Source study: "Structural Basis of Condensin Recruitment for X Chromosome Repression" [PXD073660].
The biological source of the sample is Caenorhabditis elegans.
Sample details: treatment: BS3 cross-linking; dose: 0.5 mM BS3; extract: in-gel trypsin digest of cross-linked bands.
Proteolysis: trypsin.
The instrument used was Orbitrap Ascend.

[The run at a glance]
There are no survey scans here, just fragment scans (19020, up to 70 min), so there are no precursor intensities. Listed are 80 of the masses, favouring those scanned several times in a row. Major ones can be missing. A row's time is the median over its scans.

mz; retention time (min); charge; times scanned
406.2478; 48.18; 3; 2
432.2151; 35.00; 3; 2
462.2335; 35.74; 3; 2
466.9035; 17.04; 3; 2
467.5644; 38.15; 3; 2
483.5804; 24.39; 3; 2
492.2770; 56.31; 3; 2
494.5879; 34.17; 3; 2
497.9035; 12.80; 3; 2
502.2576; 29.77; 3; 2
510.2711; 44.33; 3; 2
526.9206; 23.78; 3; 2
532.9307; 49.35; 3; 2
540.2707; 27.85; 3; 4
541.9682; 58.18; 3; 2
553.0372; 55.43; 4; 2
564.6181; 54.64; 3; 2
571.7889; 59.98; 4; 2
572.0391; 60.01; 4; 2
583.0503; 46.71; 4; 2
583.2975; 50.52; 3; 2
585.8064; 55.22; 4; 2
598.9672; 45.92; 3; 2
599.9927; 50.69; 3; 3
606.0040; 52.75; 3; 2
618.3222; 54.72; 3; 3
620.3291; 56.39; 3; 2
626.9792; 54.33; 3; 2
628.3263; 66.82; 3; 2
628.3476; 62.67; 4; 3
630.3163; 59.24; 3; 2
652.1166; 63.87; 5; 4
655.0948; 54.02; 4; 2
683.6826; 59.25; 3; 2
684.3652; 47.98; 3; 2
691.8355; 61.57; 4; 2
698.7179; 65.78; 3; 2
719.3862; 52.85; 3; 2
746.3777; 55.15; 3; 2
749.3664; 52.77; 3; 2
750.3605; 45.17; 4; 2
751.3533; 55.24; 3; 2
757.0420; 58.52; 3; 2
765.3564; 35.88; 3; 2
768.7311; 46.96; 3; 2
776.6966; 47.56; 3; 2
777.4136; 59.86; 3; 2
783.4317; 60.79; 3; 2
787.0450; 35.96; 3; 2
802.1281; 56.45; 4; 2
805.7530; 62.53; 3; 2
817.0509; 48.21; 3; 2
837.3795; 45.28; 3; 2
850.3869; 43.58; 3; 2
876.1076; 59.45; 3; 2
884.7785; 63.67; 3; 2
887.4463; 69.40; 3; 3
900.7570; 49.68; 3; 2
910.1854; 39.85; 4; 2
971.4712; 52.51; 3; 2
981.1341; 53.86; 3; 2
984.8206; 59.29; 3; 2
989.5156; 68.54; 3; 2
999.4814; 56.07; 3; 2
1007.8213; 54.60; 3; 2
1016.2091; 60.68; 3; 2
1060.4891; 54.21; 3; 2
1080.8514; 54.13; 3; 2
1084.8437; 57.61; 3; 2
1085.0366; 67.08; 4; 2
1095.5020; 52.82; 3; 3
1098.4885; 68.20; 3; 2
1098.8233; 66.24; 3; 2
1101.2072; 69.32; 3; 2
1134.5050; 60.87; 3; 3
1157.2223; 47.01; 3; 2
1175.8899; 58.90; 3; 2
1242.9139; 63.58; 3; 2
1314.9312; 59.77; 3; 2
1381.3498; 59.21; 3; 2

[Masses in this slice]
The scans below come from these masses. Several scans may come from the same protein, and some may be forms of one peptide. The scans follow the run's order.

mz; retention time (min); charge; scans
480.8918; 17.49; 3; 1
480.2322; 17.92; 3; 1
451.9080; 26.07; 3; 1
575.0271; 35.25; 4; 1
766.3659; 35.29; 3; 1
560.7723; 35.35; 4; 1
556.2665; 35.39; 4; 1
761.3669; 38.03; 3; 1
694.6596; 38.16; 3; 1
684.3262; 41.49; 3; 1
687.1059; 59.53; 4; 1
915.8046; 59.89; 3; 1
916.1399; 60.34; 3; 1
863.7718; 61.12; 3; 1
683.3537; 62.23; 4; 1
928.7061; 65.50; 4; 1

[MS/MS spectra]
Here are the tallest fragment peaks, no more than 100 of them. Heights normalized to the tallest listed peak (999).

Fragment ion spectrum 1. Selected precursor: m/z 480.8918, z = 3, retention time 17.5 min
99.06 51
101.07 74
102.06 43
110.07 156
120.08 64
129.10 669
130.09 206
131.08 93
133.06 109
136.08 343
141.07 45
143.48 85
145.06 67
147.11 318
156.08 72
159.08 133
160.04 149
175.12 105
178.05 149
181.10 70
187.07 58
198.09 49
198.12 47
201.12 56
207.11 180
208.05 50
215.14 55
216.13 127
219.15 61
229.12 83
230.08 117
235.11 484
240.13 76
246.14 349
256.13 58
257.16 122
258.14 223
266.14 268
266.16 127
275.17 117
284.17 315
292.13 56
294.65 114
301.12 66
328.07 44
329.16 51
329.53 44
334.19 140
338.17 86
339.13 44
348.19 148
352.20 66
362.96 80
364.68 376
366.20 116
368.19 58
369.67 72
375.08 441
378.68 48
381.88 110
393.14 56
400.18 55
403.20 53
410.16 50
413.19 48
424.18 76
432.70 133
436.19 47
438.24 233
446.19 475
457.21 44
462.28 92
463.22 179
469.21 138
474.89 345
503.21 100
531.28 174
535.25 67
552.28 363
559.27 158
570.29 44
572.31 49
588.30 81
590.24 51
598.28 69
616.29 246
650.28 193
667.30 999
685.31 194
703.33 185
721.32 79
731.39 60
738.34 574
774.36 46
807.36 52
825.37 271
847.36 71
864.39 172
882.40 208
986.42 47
Proposed peptides:
  SKS[Formyl]DIGSADNYQK: probable, 85%
Protein: Mitotic chromosome and X-chromosome-associated protein mix-1 (mix-1, Q09591)
Peak identities: 147.11 y1; 275.17 y2; 438.24 y3; 552.28 y4; 667.30 y5; 738.34 y6; 369.67 y6++; 825.37 y7; 413.19 y7++; 882.40 y8; 216.13 b2; 446.19 b4; 559.27 b5; 616.29 b6; 703.33 b7; 774.36 b8; 129.10 y1-H2O; 130.09 y1-NH3; 257.16 y2-H2O; 258.14 y2-NH3; 535.25 y4-NH3; 650.28 y5-NH3; 721.32 y6-NH3; 807.36 y7-H2O; 864.39 y8-H2O; 432.70 y8-H2O++; 198.12 b2-H2O; 598.28 b6-H2O; 685.31 b7-H2O; 378.68 b8-H2O++; 436.19 b9-H2O++; 588.30 a6; 474.89 prec-H2O+++; 131.08 internal SA-CO; 141.07 internal SA-H2O; 145.06 internal GS; 159.08 internal SA; 187.07 internal AD; 201.12 internal DI-CO; 229.12 internal DI; 230.08 internal DN; 292.13 internal YQ; 301.12 internal ADN; 393.14 internal DNY; 101.07 Q immonium; 136.08 Y immonium

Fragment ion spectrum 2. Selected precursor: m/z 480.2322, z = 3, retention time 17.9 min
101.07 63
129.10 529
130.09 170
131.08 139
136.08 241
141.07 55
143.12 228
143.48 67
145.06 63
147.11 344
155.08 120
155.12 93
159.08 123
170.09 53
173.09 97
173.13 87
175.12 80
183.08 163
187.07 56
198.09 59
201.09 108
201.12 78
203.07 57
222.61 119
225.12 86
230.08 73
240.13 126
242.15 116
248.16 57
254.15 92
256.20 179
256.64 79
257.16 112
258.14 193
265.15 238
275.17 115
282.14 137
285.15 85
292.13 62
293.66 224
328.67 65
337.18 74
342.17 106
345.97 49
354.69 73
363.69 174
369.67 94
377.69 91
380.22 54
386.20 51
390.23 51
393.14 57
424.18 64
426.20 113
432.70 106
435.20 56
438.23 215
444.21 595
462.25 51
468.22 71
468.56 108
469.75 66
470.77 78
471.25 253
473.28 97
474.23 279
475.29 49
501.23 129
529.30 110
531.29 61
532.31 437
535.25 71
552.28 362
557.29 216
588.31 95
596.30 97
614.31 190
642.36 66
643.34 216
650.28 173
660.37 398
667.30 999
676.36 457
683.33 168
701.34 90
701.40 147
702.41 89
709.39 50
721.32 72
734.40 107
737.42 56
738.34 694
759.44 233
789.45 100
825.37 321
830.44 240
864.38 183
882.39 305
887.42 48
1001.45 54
Relative to scan 1, the neutral mass is about 1.98 Da lighter. Recurring here: that scan's y2, y3, y4, y5, y6, y6++, y7 and y8. Shifted by that mass: that scan's b4 to 444.21, b5 to 557.29, b6 to 614.31, b7 to 701.34.
Proposed peptides:
  [Delta:H(2)C(2)]-SKSDIGSADNYQK: favoured, 80%
Protein: Mitotic chromosome and X-chromosome-associated protein mix-1 (mix-1, Q09591), if the peptide is right
Peak identities: 147.11 y1; 275.17 y2; 438.23 y3; 552.28 y4; 667.30 y5; 738.34 y6; 369.67 y6++; 825.37 y7; 882.39 y8; 242.15 b2; 444.21 b4; 222.61 b4++; 557.29 b5; 614.31 b6; 701.34 b7; 887.42 b9; 1001.45 b10; 501.23 b10++; 129.10 y1-H2O; 130.09 y1-NH3; 257.16 y2-H2O; 258.14 y2-NH3; 535.25 y4-NH3; 650.28 y5-NH3; 721.32 y6-NH3; 864.38 y8-H2O; 432.70 y8-H2O++; 225.12 b2-NH3; 426.20 b4-H2O; 596.30 b6-H2O; 683.33 b7-H2O; 342.17 b7-H2O++; 377.69 b8-H2O++; 435.20 b9-H2O++; 529.30 a5; 474.23 prec-H2O+++; 131.08 internal SA-CO; 141.07 internal SA-H2O; 145.06 internal GS; 159.08 internal SA; 187.07 internal AD; 203.07 internal SD; 230.08 internal DN; 292.13 internal YQ; 393.14 internal DNY; 101.07 Q immonium; 136.08 Y immonium

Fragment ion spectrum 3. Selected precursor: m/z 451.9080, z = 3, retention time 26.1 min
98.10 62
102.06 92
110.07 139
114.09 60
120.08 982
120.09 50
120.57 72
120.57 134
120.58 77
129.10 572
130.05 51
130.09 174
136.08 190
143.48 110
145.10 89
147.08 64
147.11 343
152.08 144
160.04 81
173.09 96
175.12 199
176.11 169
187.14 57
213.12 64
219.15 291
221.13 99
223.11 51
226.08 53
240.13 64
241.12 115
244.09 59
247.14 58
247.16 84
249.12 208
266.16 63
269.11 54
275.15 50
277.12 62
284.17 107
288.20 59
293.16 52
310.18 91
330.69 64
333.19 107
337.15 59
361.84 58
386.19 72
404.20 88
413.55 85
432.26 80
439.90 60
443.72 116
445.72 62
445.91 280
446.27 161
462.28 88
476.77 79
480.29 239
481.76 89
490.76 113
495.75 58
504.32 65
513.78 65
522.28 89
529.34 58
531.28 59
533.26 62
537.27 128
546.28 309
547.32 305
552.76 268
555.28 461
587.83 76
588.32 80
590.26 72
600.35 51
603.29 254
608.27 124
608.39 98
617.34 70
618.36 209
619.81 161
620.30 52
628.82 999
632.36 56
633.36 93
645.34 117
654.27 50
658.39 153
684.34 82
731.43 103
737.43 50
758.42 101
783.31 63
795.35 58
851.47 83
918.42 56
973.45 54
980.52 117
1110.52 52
Proposed peptides:
  [Acetyl]-HLEGEKATLSAR: probable, 85%
Protein: Mitotic chromosome and X-chromosome-associated protein mix-1 (mix-1, Q09591)
Peak identities: 175.12 y1; 333.19 y3; 446.27 y4; 547.32 y5; 618.36 y6; 531.28 y10++; 587.83 y11++; 293.16 b2; 608.27 b5; 404.20 b7++; 600.35 y6-H2O; 522.28 y10-H2O++; 275.15 b2-H2O; 590.26 b5-H2O; 445.72 b8-H2O++; 546.28 b10-NH3++; 152.08 a1; 445.91 prec-H2O+++; 102.06 E immonium; 110.07 H immonium

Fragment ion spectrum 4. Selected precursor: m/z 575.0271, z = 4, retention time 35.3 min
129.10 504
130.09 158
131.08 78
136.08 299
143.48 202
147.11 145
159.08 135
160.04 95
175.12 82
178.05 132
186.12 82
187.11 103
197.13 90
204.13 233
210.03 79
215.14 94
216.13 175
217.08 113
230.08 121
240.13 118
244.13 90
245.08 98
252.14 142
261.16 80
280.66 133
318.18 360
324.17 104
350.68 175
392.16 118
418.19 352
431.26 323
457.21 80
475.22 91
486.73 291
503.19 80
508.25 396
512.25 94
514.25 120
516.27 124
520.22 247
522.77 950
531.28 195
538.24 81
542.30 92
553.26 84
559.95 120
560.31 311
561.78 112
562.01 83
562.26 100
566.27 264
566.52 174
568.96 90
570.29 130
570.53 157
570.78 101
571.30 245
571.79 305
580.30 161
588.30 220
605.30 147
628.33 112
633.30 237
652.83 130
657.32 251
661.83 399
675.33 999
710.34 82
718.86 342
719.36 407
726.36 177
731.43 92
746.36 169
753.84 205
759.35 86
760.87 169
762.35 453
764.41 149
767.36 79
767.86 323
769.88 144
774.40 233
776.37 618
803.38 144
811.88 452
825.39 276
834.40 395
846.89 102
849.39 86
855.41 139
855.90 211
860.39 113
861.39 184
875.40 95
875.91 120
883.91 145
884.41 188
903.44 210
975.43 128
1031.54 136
Proposed peptides:
  SKSDIGSADNYQKEVDE[Carbamidomethyl]INK: uncertain, 50%
  SKSDIGSADNYQKEVDEINK[Carbamidomethyl]: outside chance, 15%
Protein: Mitotic chromosome and X-chromosome-associated protein mix-1 (mix-1, Q09591), if the peptide is right
Peak identities for the leading candidate: 147.11 y1; 261.16 y2; 131.08 y2++; 560.31 y4; 280.66 y4++; 774.40 y6; 903.44 y7; 1031.54 y8; 516.27 y8++; 580.30 y9++; 661.83 y10++; 718.86 y11++; 776.37 y12++; 855.41 y14++; 883.91 y15++; 216.13 b2; 418.19 b4; 531.28 b5; 588.30 b6; 675.33 b7; 746.36 b8; 861.39 b9; 975.43 b10; 762.35 b14++; 811.88 b15++; 129.10 y1-H2O; 130.09 y1-NH3; 244.13 y2-NH3; 542.30 y4-H2O; 571.30 y9-H2O++; 571.79 y9-NH3++; 652.83 y10-H2O++; 710.34 y11-NH3++; 767.36 y12-H2O++; 767.86 y12-NH3++; 846.89 y14-NH3++; 875.40 y15-NH3++; 514.25 b5-NH3; 570.29 b6-H2O; 657.32 b7-H2O; 753.84 b14-NH3++; 803.38 b15-NH3++; 860.39 b16-H2O++; 570.53 prec-H2O++++; 570.78 prec-NH3++++; 159.08 internal SA; 230.08 internal DN; 136.08 Y immonium; 719.36 y11++ M+1; 855.90 y14++ M+1; 875.91 y15-NH3++ M+1; 884.41 y15++ M+1

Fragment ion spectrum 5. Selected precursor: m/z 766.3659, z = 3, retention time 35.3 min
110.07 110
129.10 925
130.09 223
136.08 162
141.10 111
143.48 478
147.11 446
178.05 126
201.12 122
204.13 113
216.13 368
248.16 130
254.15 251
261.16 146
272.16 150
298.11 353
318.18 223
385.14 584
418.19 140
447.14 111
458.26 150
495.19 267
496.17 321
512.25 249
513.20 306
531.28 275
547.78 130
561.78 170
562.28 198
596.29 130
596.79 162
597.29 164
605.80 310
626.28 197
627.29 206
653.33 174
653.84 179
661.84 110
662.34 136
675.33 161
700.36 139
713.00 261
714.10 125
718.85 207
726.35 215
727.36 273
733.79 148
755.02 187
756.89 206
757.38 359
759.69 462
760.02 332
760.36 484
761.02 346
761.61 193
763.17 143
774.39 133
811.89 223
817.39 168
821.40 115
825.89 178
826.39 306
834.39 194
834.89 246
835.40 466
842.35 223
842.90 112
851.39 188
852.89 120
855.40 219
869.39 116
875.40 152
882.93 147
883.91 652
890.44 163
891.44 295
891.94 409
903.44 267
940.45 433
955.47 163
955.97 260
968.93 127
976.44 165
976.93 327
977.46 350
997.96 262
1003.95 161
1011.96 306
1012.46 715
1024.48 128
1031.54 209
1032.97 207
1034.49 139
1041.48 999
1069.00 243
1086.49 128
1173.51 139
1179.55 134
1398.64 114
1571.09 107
Proposed peptides:
  SKSDIGSADNYQKEVDE[Carbamidomethyl]INK: uncertain, 60%
  SKSDIGSADNYQKEVD[Carbamidomethyl]EINK: outside chance, 10%
Protein: Mitotic chromosome and X-chromosome-associated protein mix-1 (mix-1, Q09591), if the peptide is right
Peak identities for the leading candidate: 147.11 y1; 261.16 y2; 774.39 y6; 903.44 y7; 1031.54 y8; 661.84 y10++; 718.85 y11++; 855.40 y14++; 883.91 y15++; 940.45 y16++; 997.96 y17++; 1041.48 y18++; 216.13 b2; 418.19 b4; 531.28 b5; 675.33 b7; 811.89 b15++; 869.39 b16++; 129.10 y1-H2O; 130.09 y1-NH3; 757.38 y6-NH3; 653.33 y10-NH3++; 875.40 y15-NH3++; 1032.97 y18-NH3++; 760.36 prec-H2O+++; 136.08 Y immonium; 653.84 y10-NH3++ M+1; 662.34 y10++ M+1

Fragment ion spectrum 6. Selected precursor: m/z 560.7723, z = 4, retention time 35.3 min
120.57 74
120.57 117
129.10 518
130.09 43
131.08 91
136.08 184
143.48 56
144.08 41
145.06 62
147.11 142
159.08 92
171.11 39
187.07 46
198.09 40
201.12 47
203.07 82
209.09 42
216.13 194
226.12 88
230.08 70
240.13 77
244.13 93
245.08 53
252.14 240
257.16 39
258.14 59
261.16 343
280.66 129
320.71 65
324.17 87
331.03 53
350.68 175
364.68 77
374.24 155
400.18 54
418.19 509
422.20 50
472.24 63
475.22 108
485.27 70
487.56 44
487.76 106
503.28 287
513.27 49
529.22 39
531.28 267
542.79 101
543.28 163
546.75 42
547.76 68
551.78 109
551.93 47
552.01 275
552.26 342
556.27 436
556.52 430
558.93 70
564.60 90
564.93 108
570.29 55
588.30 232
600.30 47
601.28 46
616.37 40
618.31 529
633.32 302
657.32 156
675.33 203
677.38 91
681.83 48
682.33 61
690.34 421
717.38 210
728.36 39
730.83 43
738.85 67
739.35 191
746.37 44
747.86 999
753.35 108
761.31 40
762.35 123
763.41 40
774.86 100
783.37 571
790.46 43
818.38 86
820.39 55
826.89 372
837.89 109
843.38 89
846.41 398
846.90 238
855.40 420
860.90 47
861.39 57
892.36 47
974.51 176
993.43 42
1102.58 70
Proposed peptides:
  SKSDIGSADNYQKEVDEINK: secure, 99%
Protein: Mitotic chromosome and X-chromosome-associated protein mix-1 (mix-1, Q09591)
Peak identities: 147.11 y1; 261.16 y2; 131.08 y2++; 374.24 y3; 503.28 y4; 252.14 y4++; 618.31 y5; 717.38 y6; 846.41 y7; 974.51 y8; 487.76 y8++; 1102.58 y9; 633.32 y10++; 690.34 y11++; 747.86 y12++; 783.37 y13++; 826.89 y14++; 855.40 y15++; 216.13 b2; 418.19 b4; 531.28 b5; 588.30 b6; 675.33 b7; 746.37 b8; 861.39 b9; 762.35 b14++; 129.10 y1-H2O; 130.09 y1-NH3; 244.13 y2-NH3; 485.27 y4-H2O; 600.30 y5-H2O; 601.28 y5-NH3; 542.79 y9-H2O++; 543.28 y9-NH3++; 681.83 y11-NH3++; 738.85 y12-H2O++; 739.35 y12-NH3++; 774.86 y13-NH3++; 818.38 y14-NH3++; 846.90 y15-NH3++; 400.18 b4-H2O; 513.27 b5-H2O; 570.29 b6-H2O; 657.32 b7-H2O; 728.36 b8-H2O; 364.68 b8-H2O++; 843.38 b9-H2O; 422.20 b9-H2O++; 753.35 b14-H2O++; 556.27 prec-H2O++++; 556.52 prec-NH3++++; 145.06 internal GS; 159.08 internal SA; 171.11 internal IG; 187.07 internal AD; 203.07 internal SD; 230.08 internal DN; 240.13 internal KE-H2O; 245.08 internal DE; 257.16 internal QK; 258.14 internal KE; 472.24 internal KEVD; 136.08 Y immonium; 682.33 y11-NH3++ M+1

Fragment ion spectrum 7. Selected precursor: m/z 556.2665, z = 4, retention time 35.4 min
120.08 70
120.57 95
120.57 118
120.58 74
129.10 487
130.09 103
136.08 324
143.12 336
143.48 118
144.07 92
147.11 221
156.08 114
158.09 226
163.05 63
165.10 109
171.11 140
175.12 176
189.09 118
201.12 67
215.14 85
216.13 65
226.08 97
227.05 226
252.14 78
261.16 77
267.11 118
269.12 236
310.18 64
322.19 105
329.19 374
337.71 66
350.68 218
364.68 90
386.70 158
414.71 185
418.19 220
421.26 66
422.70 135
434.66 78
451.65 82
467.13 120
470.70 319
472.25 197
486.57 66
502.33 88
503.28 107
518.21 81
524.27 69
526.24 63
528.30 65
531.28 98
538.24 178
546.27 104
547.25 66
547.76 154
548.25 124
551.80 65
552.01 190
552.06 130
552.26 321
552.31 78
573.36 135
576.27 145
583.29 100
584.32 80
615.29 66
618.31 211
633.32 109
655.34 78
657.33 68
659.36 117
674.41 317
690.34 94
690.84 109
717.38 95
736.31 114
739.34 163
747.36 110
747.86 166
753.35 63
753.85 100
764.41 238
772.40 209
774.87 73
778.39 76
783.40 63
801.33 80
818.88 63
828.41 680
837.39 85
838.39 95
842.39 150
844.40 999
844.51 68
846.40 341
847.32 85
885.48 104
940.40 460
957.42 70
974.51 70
Compared with scan 6, the neutral mass is about 18.02 Da lighter. Shared peaks include that scan's y4, y4++, y5, y6, y8, y10++, y11++ and y12++. Moved by the same mass, divided by the ion's charge: scan 6's b14++ to 753.35, y15++ to 846.40.
Proposed peptides:
  SKSDIGS[Dehydrated]ADNYQKEVDEINK: probable, 85%
Protein: Mitotic chromosome and X-chromosome-associated protein mix-1 (mix-1, Q09591)
Peak identities: 147.11 y1; 261.16 y2; 503.28 y4; 252.14 y4++; 618.31 y5; 717.38 y6; 974.51 y8; 551.80 y9++; 633.32 y10++; 690.34 y11++; 747.86 y12++; 846.40 y15++; 216.13 b2; 418.19 b4; 531.28 b5; 657.33 b7; 364.68 b8++; 957.42 b10; 753.35 b14++; 129.10 y1-H2O; 130.09 y1-NH3; 350.68 y6-NH3++; 828.41 y7-H2O; 414.71 y7-H2O++; 739.34 y12-NH3++; 774.87 y13-NH3++; 837.39 y15-H2O++; 940.40 b10-NH3; 470.70 b10-NH3++; 552.01 prec-NH3++++; 136.08 Y immonium; 552.26 prec-NH3++++ M+1; 690.84 y11++ M+1; 753.85 b14++ M+1

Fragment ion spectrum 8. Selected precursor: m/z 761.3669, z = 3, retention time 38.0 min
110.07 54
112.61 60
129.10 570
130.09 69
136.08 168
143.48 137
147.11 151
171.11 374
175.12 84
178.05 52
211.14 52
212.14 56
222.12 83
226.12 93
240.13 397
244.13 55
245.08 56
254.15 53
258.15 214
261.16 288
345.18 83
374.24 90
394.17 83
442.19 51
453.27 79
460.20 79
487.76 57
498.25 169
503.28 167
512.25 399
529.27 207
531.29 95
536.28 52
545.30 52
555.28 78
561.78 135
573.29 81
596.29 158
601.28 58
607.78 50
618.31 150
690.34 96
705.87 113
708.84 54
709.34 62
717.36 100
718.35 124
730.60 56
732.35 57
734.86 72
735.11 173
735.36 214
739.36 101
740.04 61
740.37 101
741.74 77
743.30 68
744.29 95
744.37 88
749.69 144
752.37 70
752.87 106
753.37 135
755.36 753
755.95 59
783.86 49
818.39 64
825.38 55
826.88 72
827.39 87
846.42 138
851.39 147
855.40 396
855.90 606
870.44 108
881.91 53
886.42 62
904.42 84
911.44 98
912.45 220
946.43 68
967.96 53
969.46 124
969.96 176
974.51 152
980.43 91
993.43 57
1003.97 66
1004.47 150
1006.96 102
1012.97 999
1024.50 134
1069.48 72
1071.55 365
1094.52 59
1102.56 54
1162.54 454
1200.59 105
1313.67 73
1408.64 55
Against scan 6, the neutral mass is about 42.02 Da heavier. Recurring here: scan 6's y5, y7, y8, y8++, y9, y11++, y14++ and y15++. Shifted by that mass: that scan's b2 to 258.15, b4 to 460.20, b5 to 573.29.
Proposed peptides:
  [Acetyl]-SKSDIGSADNYQKEVDEINK: favoured, 75%
  SK[Acetyl]SDIGSADNYQKEVDEINK: outside chance, 15%
Protein: Mitotic chromosome and X-chromosome-associated protein mix-1 (mix-1, Q09591)
Peak identities for the leading candidate: 147.11 y1; 261.16 y2; 374.24 y3; 503.28 y4; 618.31 y5; 846.42 y7; 974.51 y8; 487.76 y8++; 1102.56 y9; 690.34 y11++; 826.88 y14++; 855.40 y15++; 969.46 y17++; 1012.97 y18++; 718.35 y19+++; 258.15 b2; 345.18 b3; 460.20 b4; 573.29 b5; 129.10 y1-H2O; 130.09 y1-NH3; 244.13 y2-NH3; 601.28 y5-NH3; 1003.97 y18-H2O++; 1004.47 y18-NH3++; 240.13 b2-H2O; 442.19 b4-H2O; 555.28 b5-H2O; 545.30 a5; 755.36 prec-H2O+++; 136.08 Y immonium; 827.39 y14++ M+1; 855.90 y15++ M+1; 969.96 y17++ M+1

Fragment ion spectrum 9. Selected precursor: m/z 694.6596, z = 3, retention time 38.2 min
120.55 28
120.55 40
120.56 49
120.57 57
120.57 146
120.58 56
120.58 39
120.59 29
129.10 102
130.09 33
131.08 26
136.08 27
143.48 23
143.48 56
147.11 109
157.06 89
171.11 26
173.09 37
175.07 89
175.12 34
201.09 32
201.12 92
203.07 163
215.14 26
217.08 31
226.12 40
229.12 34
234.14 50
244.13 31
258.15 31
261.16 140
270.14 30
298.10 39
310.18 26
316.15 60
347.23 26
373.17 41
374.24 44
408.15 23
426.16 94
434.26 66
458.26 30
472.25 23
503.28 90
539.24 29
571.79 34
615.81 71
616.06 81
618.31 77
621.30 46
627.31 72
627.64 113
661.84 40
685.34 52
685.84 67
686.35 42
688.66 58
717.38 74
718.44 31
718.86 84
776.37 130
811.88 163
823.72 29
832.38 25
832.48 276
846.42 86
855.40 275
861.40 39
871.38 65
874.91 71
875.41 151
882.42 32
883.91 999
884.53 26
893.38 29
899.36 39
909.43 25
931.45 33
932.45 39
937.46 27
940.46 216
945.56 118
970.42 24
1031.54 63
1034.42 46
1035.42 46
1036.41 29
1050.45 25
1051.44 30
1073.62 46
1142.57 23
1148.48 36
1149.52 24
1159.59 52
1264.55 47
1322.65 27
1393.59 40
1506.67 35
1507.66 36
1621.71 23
Relative to scan 6, this peptide measures about 158.10 Da lighter. The peaks in common include scan 6's y1, y2, y2++, y3, y4, y5, y6 and y7. Shifted by that mass, divided by the ion's charge: scan 6's b5 to 373.17 (b4 here), y15++ to 776.37 (y12++ here).
Proposed peptides:
  SDIGSADNYQK[Carbamidomethyl]EVDEINK: probable, 90%
Protein: Mitotic chromosome and X-chromosome-associated protein mix-1 (mix-1, Q09591)
Peak identities: 147.11 y1; 261.16 y2; 131.08 y2++; 374.24 y3; 503.28 y4; 618.31 y5; 717.38 y6; 846.42 y7; 1031.54 y8; 1159.59 y9; 1322.65 y10; 661.84 y10++; 718.86 y11++; 776.37 y12++; 811.88 y13++; 855.40 y14++; 883.91 y15++; 940.46 y16++; 627.31 y16+++; 203.07 b2; 316.15 b3; 373.17 b4; 129.10 y1-H2O; 130.09 y1-NH3; 244.13 y2-NH3; 1142.57 y9-NH3; 571.79 y9-NH3++; 874.91 y15-H2O++; 875.41 y15-NH3++; 931.45 y16-H2O++; 175.07 a2; 688.66 prec-H2O+++; 171.11 internal IG; 201.12 internal DI-CO; 229.12 internal DI; 258.15 internal IGS; 136.08 Y immonium; 627.64 y16+++ M+1

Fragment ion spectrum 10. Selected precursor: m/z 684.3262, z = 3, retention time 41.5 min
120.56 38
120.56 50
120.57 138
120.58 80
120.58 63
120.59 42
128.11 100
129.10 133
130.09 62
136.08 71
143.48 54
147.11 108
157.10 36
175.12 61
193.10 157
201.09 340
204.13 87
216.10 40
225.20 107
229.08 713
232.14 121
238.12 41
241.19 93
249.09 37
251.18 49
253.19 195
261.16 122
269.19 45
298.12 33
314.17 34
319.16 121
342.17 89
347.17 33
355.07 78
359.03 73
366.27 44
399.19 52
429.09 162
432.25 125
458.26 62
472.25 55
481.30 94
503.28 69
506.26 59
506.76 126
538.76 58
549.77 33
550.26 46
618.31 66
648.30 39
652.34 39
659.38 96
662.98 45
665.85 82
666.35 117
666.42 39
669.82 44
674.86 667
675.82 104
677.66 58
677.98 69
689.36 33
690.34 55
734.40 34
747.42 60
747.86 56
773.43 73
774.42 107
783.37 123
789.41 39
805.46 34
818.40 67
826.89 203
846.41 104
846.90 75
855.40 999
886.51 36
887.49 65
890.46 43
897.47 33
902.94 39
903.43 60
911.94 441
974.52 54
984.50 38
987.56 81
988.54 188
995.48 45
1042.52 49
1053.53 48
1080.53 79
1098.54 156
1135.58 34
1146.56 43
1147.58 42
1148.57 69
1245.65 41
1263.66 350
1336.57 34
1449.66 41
Relative to scan 9, the neutral mass is about 31.00 Da lighter. Recurring here: scan 9's y1, y2, y4 and y5. Shifted by that mass: scan 9's b4 to 342.17 (b3 here).
Proposed peptides:
  [Delta:H(2)C(2)]-SDIGSADNYQKEVDEINK: favoured, 80%
Protein: Mitotic chromosome and X-chromosome-associated protein mix-1 (mix-1, Q09591), if the peptide is right
Peak identities: 147.11 y1; 261.16 y2; 503.28 y4; 618.31 y5; 974.52 y8; 690.34 y11++; 747.86 y12++; 783.37 y13++; 826.89 y14++; 855.40 y15++; 911.94 y16++; 229.08 b2; 342.17 b3; 399.19 b4; 129.10 y1-H2O; 130.09 y1-NH3; 846.90 y15-NH3++; 902.94 y16-H2O++; 903.43 y16-NH3++; 201.09 a2; 314.17 a3; 216.10 internal GSA; 136.08 Y immonium

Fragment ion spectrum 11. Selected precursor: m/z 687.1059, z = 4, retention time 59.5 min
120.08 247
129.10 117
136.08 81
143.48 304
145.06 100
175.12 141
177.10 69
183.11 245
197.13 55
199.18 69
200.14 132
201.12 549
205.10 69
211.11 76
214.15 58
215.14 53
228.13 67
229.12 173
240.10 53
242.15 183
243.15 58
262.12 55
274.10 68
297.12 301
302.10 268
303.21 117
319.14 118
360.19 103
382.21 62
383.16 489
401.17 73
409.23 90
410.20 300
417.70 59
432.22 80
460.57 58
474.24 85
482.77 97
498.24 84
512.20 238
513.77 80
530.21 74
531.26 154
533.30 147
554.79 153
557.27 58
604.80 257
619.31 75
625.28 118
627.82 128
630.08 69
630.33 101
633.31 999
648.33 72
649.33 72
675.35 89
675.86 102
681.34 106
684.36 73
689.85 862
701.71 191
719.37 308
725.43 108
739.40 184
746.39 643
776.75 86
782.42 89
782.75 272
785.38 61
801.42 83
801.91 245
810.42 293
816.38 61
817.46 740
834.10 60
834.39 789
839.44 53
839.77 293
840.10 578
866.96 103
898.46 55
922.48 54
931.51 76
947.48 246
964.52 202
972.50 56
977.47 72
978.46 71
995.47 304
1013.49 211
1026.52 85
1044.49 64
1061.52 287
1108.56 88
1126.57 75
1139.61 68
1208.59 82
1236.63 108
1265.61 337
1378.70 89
Proposed peptides:
  EVD[Carbamidomethyl]EINKQLQLLGFNIDADTEKR: favoured, 75%
Protein: Mitotic chromosome and X-chromosome-associated protein mix-1 (mix-1, Q09591), if the peptide is right
Peak identities: 175.12 y1; 303.21 y2; 533.30 y4; 648.33 y5; 719.37 y6; 360.19 y6++; 834.39 y7; 417.70 y7++; 947.48 y8; 474.24 y8++; 1061.52 y9; 531.26 y9++; 1208.59 y10; 604.80 y10++; 1265.61 y11; 633.31 y11++; 1378.70 y12; 689.85 y12++; 746.39 y13++; 810.42 y14++; 866.96 y15++; 701.71 y18+++; 739.40 y19+++; 782.42 y20+++; 839.77 y21+++; 229.12 b2; 401.17 b3; 530.21 b4; 1013.49 b8; 1126.57 b9; 627.82 b10++; 684.36 b11++; 816.38 y7-H2O; 1044.49 y9-NH3; 681.34 y12-NH3++; 801.42 y14-H2O++; 801.91 y14-NH3++; 922.48 y16-NH3++; 211.11 b2-H2O; 383.16 b3-H2O; 512.20 b4-H2O; 625.28 b5-H2O; 995.47 b8-H2O; 498.24 b8-H2O++; 1108.56 b9-H2O; 554.79 b9-H2O++; 1236.63 b10-H2O; 619.31 b10-NH3++; 675.35 b11-H2O++; 201.12 a2; 177.10 internal GF-CO; 200.14 internal IN-CO; 205.10 internal GF; 214.15 internal QL-CO; 228.13 internal IN; 242.15 internal QL; 243.15 internal NK; 262.12 internal FN; 274.10 internal D[Carbamidomethyl]E-CO; 302.10 internal D[Carbamidomethyl]E; 319.14 internal GFN; 432.22 internal LGFN; 120.08 F immonium; 675.86 b11-H2O++ M+1; 840.10 y21+++ M+1

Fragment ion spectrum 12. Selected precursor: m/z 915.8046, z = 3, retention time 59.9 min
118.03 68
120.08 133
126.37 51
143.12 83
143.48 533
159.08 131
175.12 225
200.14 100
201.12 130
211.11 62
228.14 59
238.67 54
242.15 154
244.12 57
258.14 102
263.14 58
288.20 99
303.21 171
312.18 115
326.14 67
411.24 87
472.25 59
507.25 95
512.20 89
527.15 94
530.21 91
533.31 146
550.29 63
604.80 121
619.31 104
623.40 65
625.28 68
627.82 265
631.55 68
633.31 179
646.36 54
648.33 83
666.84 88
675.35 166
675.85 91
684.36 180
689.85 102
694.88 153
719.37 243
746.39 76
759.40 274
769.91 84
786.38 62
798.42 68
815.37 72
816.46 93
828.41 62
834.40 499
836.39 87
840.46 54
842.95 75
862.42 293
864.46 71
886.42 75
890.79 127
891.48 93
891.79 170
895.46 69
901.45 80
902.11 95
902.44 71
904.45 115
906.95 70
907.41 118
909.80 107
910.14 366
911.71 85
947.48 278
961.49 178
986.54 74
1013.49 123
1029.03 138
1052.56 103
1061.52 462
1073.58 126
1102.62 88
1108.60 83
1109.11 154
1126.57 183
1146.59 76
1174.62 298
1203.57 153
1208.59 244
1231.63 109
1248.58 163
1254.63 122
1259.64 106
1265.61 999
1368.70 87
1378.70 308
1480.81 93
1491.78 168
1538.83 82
Proposed peptides:
  EVDE[Carbamidomethyl]INKQLQLLGFNIDADTEKR: favoured, 65%
  EVD[Carbamidomethyl]EINKQLQLLGFNIDADTEKR: outside chance, 5%
Protein: Mitotic chromosome and X-chromosome-associated protein mix-1 (mix-1, Q09591), if the peptide is right
Peak identities for the leading candidate: 175.12 y1; 303.21 y2; 533.31 y4; 648.33 y5; 719.37 y6; 834.40 y7; 947.48 y8; 1061.52 y9; 1208.59 y10; 604.80 y10++; 1265.61 y11; 633.31 y11++; 1378.70 y12; 689.85 y12++; 1491.78 y13; 746.39 y13++; 1108.60 y19++; 530.21 b4; 1013.49 b8; 507.25 b8++; 1126.57 b9; 1254.63 b10; 627.82 b10++; 684.36 b11++; 1480.81 b12; 842.95 b14++; 1248.58 y11-NH3; 211.11 b2-H2O; 326.14 b3-H2O; 512.20 b4-H2O; 625.28 b5-H2O; 619.31 b10-NH3++; 675.35 b11-H2O++; 675.85 b11-NH3++; 201.12 a2; 909.80 prec-H2O+++; 910.14 prec-NH3+++; 200.14 internal IN-CO; 228.14 internal IN; 242.15 internal QL; 258.14 internal EK; 120.08 F immonium

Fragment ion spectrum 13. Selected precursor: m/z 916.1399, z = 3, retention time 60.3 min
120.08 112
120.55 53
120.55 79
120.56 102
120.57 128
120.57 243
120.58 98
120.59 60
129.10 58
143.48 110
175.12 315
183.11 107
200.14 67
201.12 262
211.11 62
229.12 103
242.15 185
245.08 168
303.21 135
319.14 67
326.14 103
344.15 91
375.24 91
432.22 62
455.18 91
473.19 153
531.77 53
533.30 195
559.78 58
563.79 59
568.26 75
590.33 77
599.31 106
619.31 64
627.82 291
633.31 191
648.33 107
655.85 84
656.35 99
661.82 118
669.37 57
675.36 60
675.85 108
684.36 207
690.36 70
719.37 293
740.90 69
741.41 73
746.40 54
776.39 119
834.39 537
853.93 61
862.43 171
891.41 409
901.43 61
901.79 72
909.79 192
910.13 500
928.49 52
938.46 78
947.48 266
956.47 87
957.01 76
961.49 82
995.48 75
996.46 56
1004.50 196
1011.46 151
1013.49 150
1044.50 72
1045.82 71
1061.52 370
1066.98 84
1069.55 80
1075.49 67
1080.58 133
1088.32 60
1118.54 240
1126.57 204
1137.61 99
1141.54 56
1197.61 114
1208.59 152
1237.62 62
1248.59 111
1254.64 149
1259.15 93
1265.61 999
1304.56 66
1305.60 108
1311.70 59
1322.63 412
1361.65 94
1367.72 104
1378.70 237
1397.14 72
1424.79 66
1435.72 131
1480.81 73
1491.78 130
Proposed peptides: none found

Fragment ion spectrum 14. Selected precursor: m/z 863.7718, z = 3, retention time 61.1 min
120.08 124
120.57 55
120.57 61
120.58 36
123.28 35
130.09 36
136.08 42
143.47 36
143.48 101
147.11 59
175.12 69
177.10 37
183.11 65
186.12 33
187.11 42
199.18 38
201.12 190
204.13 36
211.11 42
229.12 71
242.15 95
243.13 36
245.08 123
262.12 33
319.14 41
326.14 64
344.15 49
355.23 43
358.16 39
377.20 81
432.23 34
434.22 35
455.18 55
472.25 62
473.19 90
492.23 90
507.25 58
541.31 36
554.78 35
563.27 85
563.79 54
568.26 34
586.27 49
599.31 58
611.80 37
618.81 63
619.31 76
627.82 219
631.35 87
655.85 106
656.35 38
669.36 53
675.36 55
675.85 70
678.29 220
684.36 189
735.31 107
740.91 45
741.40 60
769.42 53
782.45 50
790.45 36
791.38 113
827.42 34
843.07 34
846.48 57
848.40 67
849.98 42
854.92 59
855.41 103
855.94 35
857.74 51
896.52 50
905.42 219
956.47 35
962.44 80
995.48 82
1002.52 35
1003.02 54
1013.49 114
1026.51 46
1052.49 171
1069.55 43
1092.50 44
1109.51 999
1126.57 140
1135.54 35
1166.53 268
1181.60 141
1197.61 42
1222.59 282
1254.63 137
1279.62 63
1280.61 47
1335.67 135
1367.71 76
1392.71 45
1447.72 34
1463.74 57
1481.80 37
Proposed peptides:
  EVDEINK[Carbamidomethyl]QLQLLGFNIDADTEK: favoured, 70%
Protein: Mitotic chromosome and X-chromosome-associated protein mix-1 (mix-1, Q09591), if the peptide is right
Peak identities: 147.11 y1; 377.20 y3; 492.23 y4; 563.27 y5; 678.29 y6; 791.38 y7; 905.42 y8; 1052.49 y9; 1109.51 y10; 1222.59 y11; 611.80 y11++; 1335.67 y12; 1463.74 y13; 1002.52 y17++; 229.12 b2; 344.15 b3; 473.19 b4; 586.27 b5; 1013.49 b8; 507.25 b8++; 1126.57 b9; 563.79 b9++; 1254.63 b10; 627.82 b10++; 1367.71 b11; 684.36 b11++; 740.91 b12++; 769.42 b13++; 130.09 y1-NH3; 211.11 b2-H2O; 326.14 b3-H2O; 455.18 b4-H2O; 568.26 b5-H2O; 995.48 b8-H2O; 554.78 b9-H2O++; 618.81 b10-H2O++; 675.36 b11-H2O++; 675.85 b11-NH3++; 201.12 a2; 242.15 internal QL; 243.13 internal EI; 245.08 internal DE; 262.12 internal FN; 319.14 internal GFN; 355.23 internal LQL; 358.16 internal DEI; 432.23 internal LGFN; 541.31 internal INK[Carbamidomethyl]Q; 120.08 F immonium; 619.31 b10-H2O++ M+1; 741.40 b12++ M+1; 1003.02 y17++ M+1

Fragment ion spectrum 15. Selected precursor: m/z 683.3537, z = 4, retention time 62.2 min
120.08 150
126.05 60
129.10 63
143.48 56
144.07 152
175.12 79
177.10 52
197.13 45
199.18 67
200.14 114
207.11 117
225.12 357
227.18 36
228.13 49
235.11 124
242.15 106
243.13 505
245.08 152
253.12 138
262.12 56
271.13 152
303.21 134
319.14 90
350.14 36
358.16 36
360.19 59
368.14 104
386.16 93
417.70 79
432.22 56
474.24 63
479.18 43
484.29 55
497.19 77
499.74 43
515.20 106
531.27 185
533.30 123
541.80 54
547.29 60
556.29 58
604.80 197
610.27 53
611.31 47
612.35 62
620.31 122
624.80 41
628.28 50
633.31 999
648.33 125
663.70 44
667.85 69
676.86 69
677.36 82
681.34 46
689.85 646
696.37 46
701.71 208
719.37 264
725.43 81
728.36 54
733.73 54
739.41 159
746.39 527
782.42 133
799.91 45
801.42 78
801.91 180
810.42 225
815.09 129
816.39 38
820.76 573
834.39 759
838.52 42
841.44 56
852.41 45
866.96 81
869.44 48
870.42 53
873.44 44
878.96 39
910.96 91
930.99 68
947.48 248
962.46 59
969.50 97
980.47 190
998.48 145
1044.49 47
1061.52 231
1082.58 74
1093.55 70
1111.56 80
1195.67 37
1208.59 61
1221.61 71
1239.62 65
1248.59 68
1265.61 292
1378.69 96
Proposed peptides: no confident match

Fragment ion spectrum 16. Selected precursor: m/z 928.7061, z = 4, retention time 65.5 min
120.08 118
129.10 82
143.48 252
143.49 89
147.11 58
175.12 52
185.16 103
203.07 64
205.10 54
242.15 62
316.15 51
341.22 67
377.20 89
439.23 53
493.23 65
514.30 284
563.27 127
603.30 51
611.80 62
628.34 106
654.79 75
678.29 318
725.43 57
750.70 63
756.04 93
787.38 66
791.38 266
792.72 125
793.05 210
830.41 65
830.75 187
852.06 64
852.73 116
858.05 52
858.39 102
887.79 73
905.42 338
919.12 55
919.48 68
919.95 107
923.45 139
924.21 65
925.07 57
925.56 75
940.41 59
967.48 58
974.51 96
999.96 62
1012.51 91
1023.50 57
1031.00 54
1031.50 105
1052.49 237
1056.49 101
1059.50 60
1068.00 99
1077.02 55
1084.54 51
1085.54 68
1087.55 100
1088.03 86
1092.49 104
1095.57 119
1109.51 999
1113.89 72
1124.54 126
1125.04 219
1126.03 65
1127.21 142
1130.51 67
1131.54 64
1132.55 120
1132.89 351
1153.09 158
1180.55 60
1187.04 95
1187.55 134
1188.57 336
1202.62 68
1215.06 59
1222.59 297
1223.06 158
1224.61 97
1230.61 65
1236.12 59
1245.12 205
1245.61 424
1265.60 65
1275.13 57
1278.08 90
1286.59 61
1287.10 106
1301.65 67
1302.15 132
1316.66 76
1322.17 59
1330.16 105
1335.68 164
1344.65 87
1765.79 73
Proposed peptides:
  SDIGSADNYQKEVDEINKQLQLLGFNIDADTEK selected as M+1: outside chance, 35%
  SDIGSADNYQKEVDEINKQLQ[Deamidated]LLGFNIDADTEK: outside chance, 25%
  SDIGSADNYQKEVDEIN[Deamidated]KQLQLLGFNIDADTEK: outside chance, 20%
Protein: Mitotic chromosome and X-chromosome-associated protein mix-1 (mix-1, Q09591), if the peptide is right
Peak identities for the leading candidate: 147.11 y1; 377.20 y3; 563.27 y5; 678.29 y6; 791.38 y7; 905.42 y8; 1052.49 y9; 1109.51 y10; 1222.59 y11; 611.80 y11++; 1335.68 y12; 1084.54 y28+++; 1132.55 y30+++; 203.07 b2; 316.15 b3; 654.79 b12++; 1068.00 b19++; 1124.54 b20++; 1188.57 b21++; 792.72 b21+++; 1245.12 b22++; 830.41 b22+++; 1301.65 b23++; 1330.16 b24++; 129.10 y1-H2O; 1092.49 y10-NH3; 1322.17 y23-NH3++; 1236.12 b22-H2O++; 924.21 prec-NH3++++; 205.10 internal GF; 242.15 internal QL; 120.08 F immonium; 793.05 b21+++ M+1; 830.75 b22+++ M+1; 1125.04 b20++ M+1; 1132.89 y30+++ M+1; 1245.61 b22++ M+1; 1302.15 b23++ M+1

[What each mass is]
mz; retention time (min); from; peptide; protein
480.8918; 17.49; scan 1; SKS[Formyl]DIGSADNYQK; mix-1
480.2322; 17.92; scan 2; [Delta:H(2)C(2)]-SKSDIGSADNYQK (uncertain); mix-1, if the peptide is right
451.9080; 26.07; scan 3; [Acetyl]-HLEGEKATLSAR; mix-1
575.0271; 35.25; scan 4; SKSDIGSADNYQKEVDE[Carbamidomethyl]INK (only a guess); mix-1, if the peptide is right
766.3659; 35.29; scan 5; SKSDIGSADNYQKEVDE[Carbamidomethyl]INK (uncertain); mix-1, if the peptide is right
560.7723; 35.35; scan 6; SKSDIGSADNYQKEVDEINK; mix-1
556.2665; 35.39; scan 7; SKSDIGS[Dehydrated]ADNYQKEVDEINK; mix-1
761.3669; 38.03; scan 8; [Acetyl]-SKSDIGSADNYQKEVDEINK (site uncertain); mix-1
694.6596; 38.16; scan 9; SDIGSADNYQK[Carbamidomethyl]EVDEINK; mix-1
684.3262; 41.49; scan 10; [Delta:H(2)C(2)]-SDIGSADNYQKEVDEINK (uncertain); mix-1, if the peptide is right
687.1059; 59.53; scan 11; EVD[Carbamidomethyl]EINKQLQLLGFNIDADTEKR (uncertain); mix-1, if the peptide is right
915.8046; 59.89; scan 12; EVDE[Carbamidomethyl]INKQLQLLGFNIDADTEKR (uncertain); mix-1, if the peptide is right
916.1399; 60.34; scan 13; not assigned; -
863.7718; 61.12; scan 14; EVDEINK[Carbamidomethyl]QLQLLGFNIDADTEK (uncertain); mix-1, if the peptide is right
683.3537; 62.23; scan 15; not assigned; -
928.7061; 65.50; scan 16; SDIGSADNYQKEVDEINKQLQLLGFNIDADTEK selected as M+1 (only a guess); mix-1, if the peptide is right

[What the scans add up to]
- Scans 1, 3, 6, 7, 8 and 9: 4 peptides of Mitotic chromosome and X-chromosome-associated protein mix-1 (mix-1, Q09591). These scans cover residues 431-462 of its 1244 residues. Scans 2, 4, 5, 10, 11, 12, 14 and 16 may belong here too.